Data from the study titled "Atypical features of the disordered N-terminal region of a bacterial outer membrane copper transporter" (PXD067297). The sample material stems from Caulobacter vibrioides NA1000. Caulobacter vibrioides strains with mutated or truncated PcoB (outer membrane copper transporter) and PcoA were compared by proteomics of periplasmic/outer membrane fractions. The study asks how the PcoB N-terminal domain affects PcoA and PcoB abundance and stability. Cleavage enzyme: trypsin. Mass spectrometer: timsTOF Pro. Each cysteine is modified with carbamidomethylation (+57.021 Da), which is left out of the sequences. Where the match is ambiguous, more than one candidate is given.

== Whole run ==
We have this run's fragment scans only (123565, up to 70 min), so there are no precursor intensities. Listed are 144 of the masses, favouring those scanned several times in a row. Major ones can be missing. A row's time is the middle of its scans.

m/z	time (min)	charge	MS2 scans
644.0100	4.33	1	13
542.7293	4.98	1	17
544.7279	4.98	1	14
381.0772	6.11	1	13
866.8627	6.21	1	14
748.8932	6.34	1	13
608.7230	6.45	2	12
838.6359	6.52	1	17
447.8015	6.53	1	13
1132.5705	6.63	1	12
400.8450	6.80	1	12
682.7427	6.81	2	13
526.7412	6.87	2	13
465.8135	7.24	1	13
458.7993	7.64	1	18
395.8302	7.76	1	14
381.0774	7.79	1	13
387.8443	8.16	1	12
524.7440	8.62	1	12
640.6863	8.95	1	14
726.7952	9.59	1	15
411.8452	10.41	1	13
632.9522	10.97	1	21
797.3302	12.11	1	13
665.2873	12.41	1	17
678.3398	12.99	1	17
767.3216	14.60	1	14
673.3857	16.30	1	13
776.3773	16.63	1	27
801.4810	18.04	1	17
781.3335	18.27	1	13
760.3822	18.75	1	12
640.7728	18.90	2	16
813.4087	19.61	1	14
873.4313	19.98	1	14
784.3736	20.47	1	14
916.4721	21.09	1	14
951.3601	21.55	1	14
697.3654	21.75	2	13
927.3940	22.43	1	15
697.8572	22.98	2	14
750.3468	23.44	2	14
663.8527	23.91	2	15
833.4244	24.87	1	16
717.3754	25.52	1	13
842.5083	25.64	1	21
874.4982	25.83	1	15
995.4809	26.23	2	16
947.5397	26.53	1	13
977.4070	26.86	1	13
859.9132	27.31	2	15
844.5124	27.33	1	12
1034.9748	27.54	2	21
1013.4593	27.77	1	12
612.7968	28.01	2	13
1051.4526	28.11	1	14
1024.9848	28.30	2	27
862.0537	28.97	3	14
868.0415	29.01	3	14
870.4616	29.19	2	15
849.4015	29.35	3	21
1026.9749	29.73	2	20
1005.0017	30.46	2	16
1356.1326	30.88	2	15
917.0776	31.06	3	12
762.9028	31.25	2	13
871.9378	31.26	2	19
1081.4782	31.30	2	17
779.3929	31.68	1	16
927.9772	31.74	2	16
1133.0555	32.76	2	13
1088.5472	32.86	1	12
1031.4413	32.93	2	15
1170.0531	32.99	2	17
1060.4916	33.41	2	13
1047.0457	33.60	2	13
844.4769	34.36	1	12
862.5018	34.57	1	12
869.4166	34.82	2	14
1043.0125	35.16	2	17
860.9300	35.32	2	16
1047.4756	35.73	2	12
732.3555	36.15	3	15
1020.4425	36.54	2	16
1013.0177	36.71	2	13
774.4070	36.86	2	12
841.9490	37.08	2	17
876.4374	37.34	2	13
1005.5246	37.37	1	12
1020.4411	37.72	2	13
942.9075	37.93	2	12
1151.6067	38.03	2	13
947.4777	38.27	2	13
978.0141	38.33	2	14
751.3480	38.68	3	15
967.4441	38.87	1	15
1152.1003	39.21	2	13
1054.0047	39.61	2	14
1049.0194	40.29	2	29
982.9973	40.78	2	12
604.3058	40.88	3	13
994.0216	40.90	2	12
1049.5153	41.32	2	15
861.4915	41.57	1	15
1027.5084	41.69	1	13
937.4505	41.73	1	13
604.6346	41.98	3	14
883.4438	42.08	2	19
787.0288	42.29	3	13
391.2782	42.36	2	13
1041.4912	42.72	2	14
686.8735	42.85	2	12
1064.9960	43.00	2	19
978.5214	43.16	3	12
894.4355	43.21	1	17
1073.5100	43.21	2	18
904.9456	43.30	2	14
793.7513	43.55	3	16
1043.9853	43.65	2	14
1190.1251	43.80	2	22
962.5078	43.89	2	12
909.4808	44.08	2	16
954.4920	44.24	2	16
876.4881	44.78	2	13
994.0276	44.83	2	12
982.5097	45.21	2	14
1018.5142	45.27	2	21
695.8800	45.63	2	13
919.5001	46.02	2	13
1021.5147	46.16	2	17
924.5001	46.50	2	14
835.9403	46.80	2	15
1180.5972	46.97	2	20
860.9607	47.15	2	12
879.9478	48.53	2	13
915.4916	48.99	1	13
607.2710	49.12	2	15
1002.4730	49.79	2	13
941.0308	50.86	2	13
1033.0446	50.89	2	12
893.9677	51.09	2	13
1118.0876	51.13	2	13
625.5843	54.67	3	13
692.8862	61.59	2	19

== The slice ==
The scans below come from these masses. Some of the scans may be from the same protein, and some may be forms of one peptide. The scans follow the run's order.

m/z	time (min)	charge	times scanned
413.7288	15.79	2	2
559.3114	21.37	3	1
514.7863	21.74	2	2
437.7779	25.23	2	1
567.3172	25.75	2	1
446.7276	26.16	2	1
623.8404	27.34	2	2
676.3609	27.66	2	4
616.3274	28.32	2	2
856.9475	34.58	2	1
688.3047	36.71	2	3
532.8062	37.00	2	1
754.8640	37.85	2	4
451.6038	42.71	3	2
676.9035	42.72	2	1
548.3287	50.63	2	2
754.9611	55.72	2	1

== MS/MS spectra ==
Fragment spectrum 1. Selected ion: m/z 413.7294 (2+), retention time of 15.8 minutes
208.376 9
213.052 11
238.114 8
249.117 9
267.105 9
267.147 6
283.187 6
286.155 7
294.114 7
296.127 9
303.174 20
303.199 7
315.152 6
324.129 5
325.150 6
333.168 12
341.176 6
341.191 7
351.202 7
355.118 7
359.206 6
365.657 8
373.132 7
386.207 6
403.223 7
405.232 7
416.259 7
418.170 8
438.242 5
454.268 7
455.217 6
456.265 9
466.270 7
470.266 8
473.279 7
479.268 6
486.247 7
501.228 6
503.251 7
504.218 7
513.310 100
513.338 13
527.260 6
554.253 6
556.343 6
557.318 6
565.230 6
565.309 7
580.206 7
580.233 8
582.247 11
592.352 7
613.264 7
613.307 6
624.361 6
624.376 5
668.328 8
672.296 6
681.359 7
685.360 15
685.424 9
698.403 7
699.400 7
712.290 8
Peak labels: y5 at 513.310, y3 at 303.174, y7-NH3^2 at 341.191, y4 at 416.259, y3-NH3 at 286.155, y7-NH3 at 681.359, y7 at 698.403
Rank 1: GAGQPLAGR (95%)

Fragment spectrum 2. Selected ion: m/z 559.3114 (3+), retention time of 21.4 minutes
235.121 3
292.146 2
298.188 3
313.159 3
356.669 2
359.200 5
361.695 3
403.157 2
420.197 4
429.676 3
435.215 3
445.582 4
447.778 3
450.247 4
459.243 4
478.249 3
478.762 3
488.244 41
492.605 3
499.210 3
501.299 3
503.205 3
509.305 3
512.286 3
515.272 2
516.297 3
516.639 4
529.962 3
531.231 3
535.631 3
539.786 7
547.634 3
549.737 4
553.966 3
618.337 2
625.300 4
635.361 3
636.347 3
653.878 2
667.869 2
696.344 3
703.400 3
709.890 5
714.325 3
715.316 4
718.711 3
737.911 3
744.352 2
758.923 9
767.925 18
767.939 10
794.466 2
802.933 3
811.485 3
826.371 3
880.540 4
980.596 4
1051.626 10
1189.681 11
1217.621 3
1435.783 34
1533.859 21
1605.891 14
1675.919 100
Peak labels: prec at 1675.919, y4 at 488.244, y14 at 1533.859, b11 at 1051.626, y14-NH3^2 at 758.923, y10^2 at 539.786, y5 at 625.300, b10 at 980.596, y6 at 696.344, y11-NH3 at 1217.621, y5^2 at 313.159, y15^3 at 535.631, y15^2 at 802.933, int(HPSR) at 478.249
Rank 1: AAVTVRPLATAHPSRE (60%)

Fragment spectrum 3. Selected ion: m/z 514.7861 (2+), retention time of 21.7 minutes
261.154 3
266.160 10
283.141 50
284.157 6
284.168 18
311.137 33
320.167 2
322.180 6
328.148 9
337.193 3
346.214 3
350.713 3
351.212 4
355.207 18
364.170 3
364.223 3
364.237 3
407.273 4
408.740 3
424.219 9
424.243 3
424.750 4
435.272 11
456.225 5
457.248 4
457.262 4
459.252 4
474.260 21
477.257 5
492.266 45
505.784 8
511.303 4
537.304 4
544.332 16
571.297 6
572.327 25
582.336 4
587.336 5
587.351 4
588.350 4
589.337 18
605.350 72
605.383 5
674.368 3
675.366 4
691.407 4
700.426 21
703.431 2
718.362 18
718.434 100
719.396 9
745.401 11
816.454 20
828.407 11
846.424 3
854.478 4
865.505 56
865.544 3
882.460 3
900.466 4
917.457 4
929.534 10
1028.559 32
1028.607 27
Peak labels: y6 at 718.434, y5 at 605.350, y7 at 865.505, a2 at 283.141, y4 at 492.266, b2 at 311.137, prec at 1028.559, y3 at 355.207, y2 at 284.168, int(IIHA) at 435.272, b6 at 745.401, y2-H2O at 266.160, b3 at 424.219, prec-H2O^2 at 505.784, y6-NH3^2 at 351.212, b4 at 537.304, int(FIIH) at 511.303, b5 at 674.368, b7 at 882.460
Rank 1: YFIIHAHK (99%)

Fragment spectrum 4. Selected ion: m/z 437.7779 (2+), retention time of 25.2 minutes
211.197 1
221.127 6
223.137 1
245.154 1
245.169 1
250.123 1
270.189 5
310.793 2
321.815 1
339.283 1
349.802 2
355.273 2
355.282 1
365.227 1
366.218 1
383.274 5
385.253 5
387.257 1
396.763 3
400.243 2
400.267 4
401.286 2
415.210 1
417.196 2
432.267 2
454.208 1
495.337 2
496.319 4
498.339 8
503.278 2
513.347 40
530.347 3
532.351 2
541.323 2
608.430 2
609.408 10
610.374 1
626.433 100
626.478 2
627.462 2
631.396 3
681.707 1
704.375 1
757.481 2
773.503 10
Peak labels: y5 at 626.433, y4 at 513.347, y6 at 773.503, y5-NH3 at 609.408, a2 at 221.127, int(LLR) at 383.274, y4-NH3 at 496.319, y3 at 400.267, int(FLLR) at 530.347, b5 at 631.396, y4-H2O at 495.337, y6^2 at 387.257
Rank 1: TFLLRPK (99%)

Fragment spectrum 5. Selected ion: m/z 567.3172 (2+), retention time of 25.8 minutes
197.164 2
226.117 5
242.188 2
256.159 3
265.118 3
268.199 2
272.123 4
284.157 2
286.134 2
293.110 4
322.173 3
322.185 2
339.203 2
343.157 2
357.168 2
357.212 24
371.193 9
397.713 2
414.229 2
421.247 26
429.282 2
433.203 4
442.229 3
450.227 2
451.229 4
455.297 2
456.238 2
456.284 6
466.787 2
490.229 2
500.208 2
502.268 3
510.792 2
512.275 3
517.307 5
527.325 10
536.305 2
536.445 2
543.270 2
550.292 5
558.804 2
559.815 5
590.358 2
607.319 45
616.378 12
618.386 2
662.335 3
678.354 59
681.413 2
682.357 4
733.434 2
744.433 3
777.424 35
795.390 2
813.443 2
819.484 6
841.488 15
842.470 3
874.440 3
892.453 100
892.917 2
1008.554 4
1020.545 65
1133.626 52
Peak labels: y8 at 892.453, y9 at 1020.545, y6 at 678.354, prec at 1133.626, y5 at 607.319, y7 at 777.424, b3 at 357.212, b5 at 527.325, b4 at 456.284, y4 at 550.292, y3 at 451.229, y8-H2O at 874.440, y9-NH3^2 at 502.268, prec-NH3^2 at 558.804, y2 at 322.185, b3-H2O at 339.203, b2 at 242.188, b6-NH3^2 at 284.157
Rank 1: LKDVAGVEFR (99%)

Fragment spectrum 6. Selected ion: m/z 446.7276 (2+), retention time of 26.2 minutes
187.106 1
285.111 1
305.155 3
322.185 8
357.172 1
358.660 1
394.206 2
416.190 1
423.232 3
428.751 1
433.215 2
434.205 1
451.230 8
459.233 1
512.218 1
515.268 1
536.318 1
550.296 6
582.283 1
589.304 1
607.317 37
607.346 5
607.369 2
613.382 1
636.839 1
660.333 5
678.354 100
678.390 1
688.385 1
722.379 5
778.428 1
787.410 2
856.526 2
Against scan 5, this peptide measures about 241.18 Da lighter. Shared peaks include that scan's y2, y3, y4, y5 and y6.
Peak labels: y6 at 678.354, y5 at 607.317, y2 at 322.185, y3 at 451.230, y4 at 550.296, y3-H2O at 433.215, y3-NH3 at 434.205, a2 at 187.106, y5-H2O at 589.304
Rank 1: DVAGVEFR (99%)

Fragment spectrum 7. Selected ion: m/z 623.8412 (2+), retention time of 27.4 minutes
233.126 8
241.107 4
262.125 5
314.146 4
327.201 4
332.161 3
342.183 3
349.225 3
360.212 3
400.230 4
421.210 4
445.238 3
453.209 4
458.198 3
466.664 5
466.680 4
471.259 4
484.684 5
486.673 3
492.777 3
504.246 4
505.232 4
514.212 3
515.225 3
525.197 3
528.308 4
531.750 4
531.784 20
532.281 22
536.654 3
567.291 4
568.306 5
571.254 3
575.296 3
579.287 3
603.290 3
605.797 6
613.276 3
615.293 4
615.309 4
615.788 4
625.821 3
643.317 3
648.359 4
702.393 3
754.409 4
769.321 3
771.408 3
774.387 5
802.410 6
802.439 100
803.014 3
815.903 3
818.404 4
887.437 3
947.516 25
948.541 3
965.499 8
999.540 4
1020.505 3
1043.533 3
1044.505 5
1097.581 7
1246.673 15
Peak labels: y8 at 802.439, y10^2 M+1 at 532.281, y10^2 at 531.784, prec at 1246.673, y9 at 965.499, y6 at 648.359, y11^2 at 567.291, b4 at 445.238
Rank 1: LAPYPGTTLGTR (90%)

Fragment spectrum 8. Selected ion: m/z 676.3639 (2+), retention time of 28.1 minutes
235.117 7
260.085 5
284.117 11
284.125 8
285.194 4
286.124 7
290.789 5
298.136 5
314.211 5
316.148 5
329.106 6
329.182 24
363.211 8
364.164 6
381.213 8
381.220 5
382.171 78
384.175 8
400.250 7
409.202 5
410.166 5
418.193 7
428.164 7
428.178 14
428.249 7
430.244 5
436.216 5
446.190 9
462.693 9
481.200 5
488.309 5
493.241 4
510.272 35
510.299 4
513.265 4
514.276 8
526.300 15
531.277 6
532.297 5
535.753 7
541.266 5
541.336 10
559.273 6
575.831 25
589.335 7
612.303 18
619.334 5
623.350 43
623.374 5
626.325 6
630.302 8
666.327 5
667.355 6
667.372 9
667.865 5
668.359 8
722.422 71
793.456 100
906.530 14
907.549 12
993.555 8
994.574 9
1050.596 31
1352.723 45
Peak labels: y7 at 793.456, y3 at 382.171, y6 at 722.422, y5 at 623.350, y4 at 510.272, y10 at 1050.596, int(GSLA) at 329.182, b7-H2O at 612.303, y8 at 906.530, b5-H2O at 428.178, b5 at 446.190, y9 at 993.555, int(KPH) at 363.211, b7 at 630.302, b3-H2O at 284.125, int(PH) at 235.117, a5 at 418.193, a6 at 531.277, b6 at 559.273, y3-H2O at 364.164, prec-H2O^2 at 667.355, b6-H2O at 541.266, y4-NH3 at 493.241
Rank 1: DSVGSLAVIKPHE (99%)

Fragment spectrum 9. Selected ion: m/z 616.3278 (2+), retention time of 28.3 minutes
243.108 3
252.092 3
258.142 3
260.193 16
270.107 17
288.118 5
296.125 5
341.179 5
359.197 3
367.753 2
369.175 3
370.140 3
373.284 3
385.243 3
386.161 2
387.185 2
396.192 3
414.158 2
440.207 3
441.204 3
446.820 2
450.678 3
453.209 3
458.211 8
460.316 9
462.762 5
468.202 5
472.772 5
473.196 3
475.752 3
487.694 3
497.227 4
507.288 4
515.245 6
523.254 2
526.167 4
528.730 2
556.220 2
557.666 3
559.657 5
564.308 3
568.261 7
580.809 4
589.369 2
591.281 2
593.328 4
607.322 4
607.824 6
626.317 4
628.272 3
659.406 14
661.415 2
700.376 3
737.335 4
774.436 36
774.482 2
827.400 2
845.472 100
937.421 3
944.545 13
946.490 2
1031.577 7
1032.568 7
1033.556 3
Peak labels: y8 at 845.472, y7 at 774.436, b3-H2O at 270.107, y2 at 260.193, y6 at 659.406, y9 at 944.545, y4 at 460.316, y10 at 1031.577, prec-NH3^2 at 607.824, b3 at 288.118, y9^2 at 472.772, prec-H2O^2 at 607.322, y11^2 at 580.809, y10-H2O^2 at 507.288, b5-H2O at 440.207, int(SVA) at 258.142, y3 at 373.284, b4-H2O at 369.175, b4 at 387.185
Rank 1: AESVADAQSLIK (99%)

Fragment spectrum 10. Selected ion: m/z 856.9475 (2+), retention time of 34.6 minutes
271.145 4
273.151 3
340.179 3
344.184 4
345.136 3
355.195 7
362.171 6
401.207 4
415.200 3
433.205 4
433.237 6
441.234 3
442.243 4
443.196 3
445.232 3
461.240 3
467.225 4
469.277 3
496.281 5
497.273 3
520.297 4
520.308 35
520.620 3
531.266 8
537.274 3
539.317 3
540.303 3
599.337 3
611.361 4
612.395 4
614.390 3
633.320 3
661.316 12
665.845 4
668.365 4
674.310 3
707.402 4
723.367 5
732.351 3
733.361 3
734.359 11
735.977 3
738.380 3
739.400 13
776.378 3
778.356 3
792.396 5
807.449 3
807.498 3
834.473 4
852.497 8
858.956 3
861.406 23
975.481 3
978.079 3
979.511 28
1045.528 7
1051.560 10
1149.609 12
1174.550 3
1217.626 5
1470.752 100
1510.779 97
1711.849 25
Peak labels: y14 at 1470.752, y7 at 861.406, b8 at 739.400, b12 at 1149.609, b9 at 852.497, y9 at 1045.528, int(PGVT) at 355.195, b5 at 496.281, y11 at 1217.626, y3 at 401.207, b9-H2O at 834.473, b7 at 668.365, int(PGVTAA) at 497.273
Rank 1: LEPGVTAALPAEYPER (60%)

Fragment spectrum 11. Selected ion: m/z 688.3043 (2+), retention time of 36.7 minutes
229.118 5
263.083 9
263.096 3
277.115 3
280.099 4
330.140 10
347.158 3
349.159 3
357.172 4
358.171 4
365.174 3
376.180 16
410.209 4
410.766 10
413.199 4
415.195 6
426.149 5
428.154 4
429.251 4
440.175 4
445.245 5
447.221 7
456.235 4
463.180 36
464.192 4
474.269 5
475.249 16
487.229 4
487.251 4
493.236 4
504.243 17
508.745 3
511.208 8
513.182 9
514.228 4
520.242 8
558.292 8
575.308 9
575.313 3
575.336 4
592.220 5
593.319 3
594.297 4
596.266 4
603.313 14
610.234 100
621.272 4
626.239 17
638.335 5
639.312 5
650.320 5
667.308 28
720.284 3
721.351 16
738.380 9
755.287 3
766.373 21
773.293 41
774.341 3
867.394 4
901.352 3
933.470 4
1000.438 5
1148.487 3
Peak labels: y5 at 610.234, y6 at 773.293, int(PSYD) at 463.180, b7 at 766.373, b3 at 376.180, b4 at 475.249, b6 at 603.313, y2 at 263.083, y4 at 513.182, a7 at 738.380, y3 at 426.149, b2 at 229.118, y9 at 1000.438, y5-H2O at 592.220, b3-H2O at 358.171, y6-H2O at 755.287, a6 at 575.313, y8 at 901.352, int(EF) at 277.115
Rank 1: VEFVGAYPSYDE (99%)

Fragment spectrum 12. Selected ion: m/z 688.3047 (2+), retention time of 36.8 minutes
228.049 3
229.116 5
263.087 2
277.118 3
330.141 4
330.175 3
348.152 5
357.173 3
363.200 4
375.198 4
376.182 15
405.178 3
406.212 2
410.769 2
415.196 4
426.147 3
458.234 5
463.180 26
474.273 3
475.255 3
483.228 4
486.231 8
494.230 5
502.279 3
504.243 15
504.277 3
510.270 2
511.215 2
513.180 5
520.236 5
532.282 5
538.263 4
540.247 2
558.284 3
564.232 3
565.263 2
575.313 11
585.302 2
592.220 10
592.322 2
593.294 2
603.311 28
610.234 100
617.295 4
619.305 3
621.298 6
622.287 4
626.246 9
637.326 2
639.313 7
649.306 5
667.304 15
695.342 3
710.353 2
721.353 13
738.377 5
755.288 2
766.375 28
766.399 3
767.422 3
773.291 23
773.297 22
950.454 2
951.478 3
The same precursor as scan 11 and at about the same time. Recurring here: that scan's b4, b6, b7, y2, y3, y4, y5 and y6.
Peak labels: y5 at 610.234, b6 at 603.311, b7 at 766.375, int(PSYD) at 463.180, y6 at 773.297, b3 at 376.182, a6 at 575.313, y5-H2O at 592.220, int(YPS) at 348.152, b5 at 532.282, b2 at 229.116, a7 at 738.377, y4 at 513.180, int(YPS-H2O) at 330.141, b4 at 475.255, y3 at 426.147, a5 at 504.277, int(EF) at 277.118, b9 at 950.454, b6-H2O at 585.302, y6-H2O at 755.288, y2 at 263.087, int(YPSY) at 511.215
Rank 1: VEFVGAYPSYDE (99%)

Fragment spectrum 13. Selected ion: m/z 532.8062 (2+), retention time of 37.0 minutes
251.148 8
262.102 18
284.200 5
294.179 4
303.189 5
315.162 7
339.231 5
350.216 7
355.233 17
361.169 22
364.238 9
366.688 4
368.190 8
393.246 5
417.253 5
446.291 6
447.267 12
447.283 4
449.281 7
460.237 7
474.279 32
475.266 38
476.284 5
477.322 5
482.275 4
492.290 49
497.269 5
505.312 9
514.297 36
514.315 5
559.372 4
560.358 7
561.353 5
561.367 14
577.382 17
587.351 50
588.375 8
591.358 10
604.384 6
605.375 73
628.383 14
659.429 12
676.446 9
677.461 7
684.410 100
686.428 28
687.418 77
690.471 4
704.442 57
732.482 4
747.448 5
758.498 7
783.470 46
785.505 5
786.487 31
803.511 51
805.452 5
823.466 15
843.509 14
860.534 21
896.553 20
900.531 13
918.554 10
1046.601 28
Peak labels: b6-NH3 at 687.418, b5 at 605.375, b6 at 704.442, b7 at 803.511, b4 at 492.290, b4-NH3 at 475.266, b4-H2O at 474.279, b7-NH3 at 786.487, b6-H2O at 686.428, y4 at 361.169, b8 at 860.534, y3 at 262.102, b3 at 355.233, a5 at 577.382, y8 at 823.466, b8-NH3 at 843.509, b9-NH3 at 900.531, a6 at 676.446, int(LH) at 251.148, int(HIV) at 350.216, y5 at 460.237, y8-H2O at 805.452, b5^2 at 303.189, b7-H2O at 785.505
Rank 1: QLLHIVVGGE (99%)

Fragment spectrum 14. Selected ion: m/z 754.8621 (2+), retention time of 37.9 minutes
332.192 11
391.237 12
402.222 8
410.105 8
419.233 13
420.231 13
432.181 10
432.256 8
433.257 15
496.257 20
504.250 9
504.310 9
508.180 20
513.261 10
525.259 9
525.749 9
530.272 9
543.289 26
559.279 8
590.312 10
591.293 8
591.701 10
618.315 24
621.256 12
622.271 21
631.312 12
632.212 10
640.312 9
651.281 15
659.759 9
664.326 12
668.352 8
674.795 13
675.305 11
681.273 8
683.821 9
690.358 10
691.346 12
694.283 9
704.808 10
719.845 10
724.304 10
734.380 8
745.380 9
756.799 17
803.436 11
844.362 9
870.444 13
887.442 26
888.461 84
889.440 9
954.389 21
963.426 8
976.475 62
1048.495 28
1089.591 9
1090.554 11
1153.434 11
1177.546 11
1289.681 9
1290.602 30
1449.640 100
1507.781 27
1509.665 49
Peak labels: y8 at 888.461, y11 at 1290.602, y9 at 1048.495, y5 at 543.289, y8-H2O at 870.444, b3 at 332.192, y10 at 1177.546, y6 at 690.358
Rank 1: AFIECPTFVGPDR (99%)

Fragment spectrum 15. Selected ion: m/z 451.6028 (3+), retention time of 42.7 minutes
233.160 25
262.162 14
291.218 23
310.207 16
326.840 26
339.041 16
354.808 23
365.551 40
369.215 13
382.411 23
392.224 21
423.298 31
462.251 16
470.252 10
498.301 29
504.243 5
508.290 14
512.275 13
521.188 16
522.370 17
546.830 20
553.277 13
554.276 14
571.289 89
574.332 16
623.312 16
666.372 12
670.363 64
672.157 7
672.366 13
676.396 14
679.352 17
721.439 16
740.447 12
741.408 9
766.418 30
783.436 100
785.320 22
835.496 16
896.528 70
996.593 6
Peak labels: y7 at 783.436, y5 at 571.289, y8 at 896.528, y6 at 670.363, int(IPVI) at 423.298, y7-NH3 at 766.418, y9^2 at 498.301, a2 at 233.160, y7^2 at 392.224, y10^2 at 546.830, y5-NH3 at 554.276, y5-H2O at 553.277, y4 at 470.252
Rank 1: FIPVILVTGHTR (99%)

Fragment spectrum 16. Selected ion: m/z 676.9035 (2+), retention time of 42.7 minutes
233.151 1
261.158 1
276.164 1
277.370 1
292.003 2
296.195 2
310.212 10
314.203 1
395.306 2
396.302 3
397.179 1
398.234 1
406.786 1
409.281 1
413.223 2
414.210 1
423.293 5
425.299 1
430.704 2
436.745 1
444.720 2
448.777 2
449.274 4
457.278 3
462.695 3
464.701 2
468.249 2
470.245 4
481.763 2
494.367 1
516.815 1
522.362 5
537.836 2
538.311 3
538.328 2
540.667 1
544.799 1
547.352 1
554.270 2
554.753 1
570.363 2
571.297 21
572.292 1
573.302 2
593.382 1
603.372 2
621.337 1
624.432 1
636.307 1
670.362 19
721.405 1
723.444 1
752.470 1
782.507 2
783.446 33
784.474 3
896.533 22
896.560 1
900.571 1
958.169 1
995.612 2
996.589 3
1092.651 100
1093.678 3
The same neutral mass as scan 15, in a different charge state and at about the same time. Shared peaks include that scan's y4, y5, y6, y7 and y8.
Peak labels: y10 at 1092.651, y7 at 783.446, y8 at 896.533, y5 at 571.297, y6 at 670.362, int(IPV) at 310.212, int(IPVI) at 423.293, int(PVILV) at 522.362, y4 at 470.245, b4 at 457.278, y10-NH3^2 at 538.311, y5-NH3 at 554.270, b7 at 782.507, y9 at 995.612, y8^2 at 448.777, b5 at 570.363, y3 at 413.223, y11^2 at 603.372, int(TGHT) at 397.179, y2 at 276.164, b2 at 261.158
Rank 1: FIPVILVTGHTR (99%)

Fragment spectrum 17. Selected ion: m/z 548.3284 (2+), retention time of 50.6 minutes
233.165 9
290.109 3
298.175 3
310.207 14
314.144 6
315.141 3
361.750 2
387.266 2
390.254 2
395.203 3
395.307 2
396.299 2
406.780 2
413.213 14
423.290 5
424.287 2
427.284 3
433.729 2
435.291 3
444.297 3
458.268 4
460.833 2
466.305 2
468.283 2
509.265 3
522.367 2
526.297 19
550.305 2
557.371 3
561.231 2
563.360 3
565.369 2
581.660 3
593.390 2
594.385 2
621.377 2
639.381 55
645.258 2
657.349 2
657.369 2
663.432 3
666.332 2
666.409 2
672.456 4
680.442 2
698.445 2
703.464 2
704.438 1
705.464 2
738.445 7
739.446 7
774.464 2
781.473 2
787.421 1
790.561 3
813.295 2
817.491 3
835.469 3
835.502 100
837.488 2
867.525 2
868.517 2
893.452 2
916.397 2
Against scan 15, the neutral mass is about 257.14 Da lighter. Shifted by that mass: that scan's y5 to 314.144 (y3 here), y6 to 413.213 (y4 here), y7 to 526.297 (y5 here), y8 to 639.381 (y6 here).
Peak labels: y8 at 835.502, y6 at 639.381, y5 at 526.297, y4 at 413.213, a2 at 233.165, y7 at 738.445, y3 at 314.144, y4-H2O at 395.203, y8-H2O at 817.491, int(PVILV) at 522.367
Rank 1: FIPVILVTGH (99%)

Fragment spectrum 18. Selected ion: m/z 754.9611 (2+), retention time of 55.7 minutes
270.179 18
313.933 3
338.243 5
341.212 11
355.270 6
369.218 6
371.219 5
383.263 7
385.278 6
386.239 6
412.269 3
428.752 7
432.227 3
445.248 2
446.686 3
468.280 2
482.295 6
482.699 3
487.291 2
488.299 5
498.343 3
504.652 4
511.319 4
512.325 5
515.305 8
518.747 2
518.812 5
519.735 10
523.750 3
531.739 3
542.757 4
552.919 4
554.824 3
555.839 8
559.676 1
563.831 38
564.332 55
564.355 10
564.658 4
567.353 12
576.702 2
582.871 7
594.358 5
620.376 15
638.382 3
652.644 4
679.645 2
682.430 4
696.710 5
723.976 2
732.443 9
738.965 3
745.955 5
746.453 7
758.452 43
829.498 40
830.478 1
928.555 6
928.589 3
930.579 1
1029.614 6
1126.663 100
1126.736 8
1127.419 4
Peak labels: y10 at 1126.663, y6 at 758.452, y7 at 829.498, y10^2 at 563.831, b3 at 270.179, y11^2 at 620.376, y9^2 at 515.305, b4 at 383.263, prec-NH3^2 at 746.453, y8 at 928.555, y9 at 1029.614, a4 at 355.270, prec-H2O^2 at 745.955, y4 at 498.343, y10-H2O^2 at 554.824, int(PYLL) at 487.291
Rank 1: LGVIPTVAPYLLPR (99%)

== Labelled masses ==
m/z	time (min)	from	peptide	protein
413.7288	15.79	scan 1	GAGQPLAGR	LysR-family transcriptional regulator (A0A0H3CCL0)
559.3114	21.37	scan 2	AAVTVRPLATAHPSRE (uncertain)	LysR-family transcriptional regulator (A0A0H3CCL0), if the peptide is right
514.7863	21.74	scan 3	YFIIHAHK	Inositol monophosphatase (A0A0H3C6H7)
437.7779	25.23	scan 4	TFLLRPK	Xanthine and CO dehydrogenases maturation factor, XdhC/CoxF family (A0A0H3CE19)
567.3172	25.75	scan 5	LKDVAGVEFR	Inositol monophosphatase (A0A0H3C6H7)
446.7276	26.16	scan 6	DVAGVEFR	Inositol monophosphatase (A0A0H3C6H7)
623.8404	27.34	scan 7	LAPYPGTTLGTR	DUF2199 domain-containing protein (A0A0H3CBZ4)
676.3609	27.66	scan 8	DSVGSLAVIKPHE	CC_3178
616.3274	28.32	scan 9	AESVADAQSLIK	cleA
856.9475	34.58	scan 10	LEPGVTAALPAEYPER (uncertain)	CC_3178, if the peptide is right
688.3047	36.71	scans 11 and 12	VEFVGAYPSYDE	Inositol monophosphatase (A0A0H3C6H7)
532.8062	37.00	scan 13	QLLHIVVGGE	Inositol monophosphatase (A0A0H3C6H7)
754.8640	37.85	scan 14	AFIECPTFVGPDR	cleA
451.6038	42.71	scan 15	FIPVILVTGHTR	cleA
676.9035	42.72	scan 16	FIPVILVTGHTR	cleA
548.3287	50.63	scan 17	FIPVILVTGH	cleA
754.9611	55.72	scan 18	LGVIPTVAPYLLPR	LysR-family transcriptional regulator (A0A0H3CCL0)

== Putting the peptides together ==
- Scans 1 and 18: 2 peptides of LysR-family transcriptional regulator (CCNA_03811, A0A0H3CCL0). These scans cover residues 87-95 and 98-111 of its 300 residues. Scan 2 may belong here too.
- Scans 3, 5, 6, 11, 12 and 13: 5 peptides of Inositol monophosphatase (CCNA_00309, A0A0H3C6H7). These scans cover residues 8-27, 32-43 and 63-70 of its 77 residues.
- Scans 9, 14, 15, 16 and 17: 4 peptides of Single domain receiver protein CleA (cleA, A0A0H3C5X2). These scans cover residues 46-57, 92-103 and 141-153 of its 200 residues.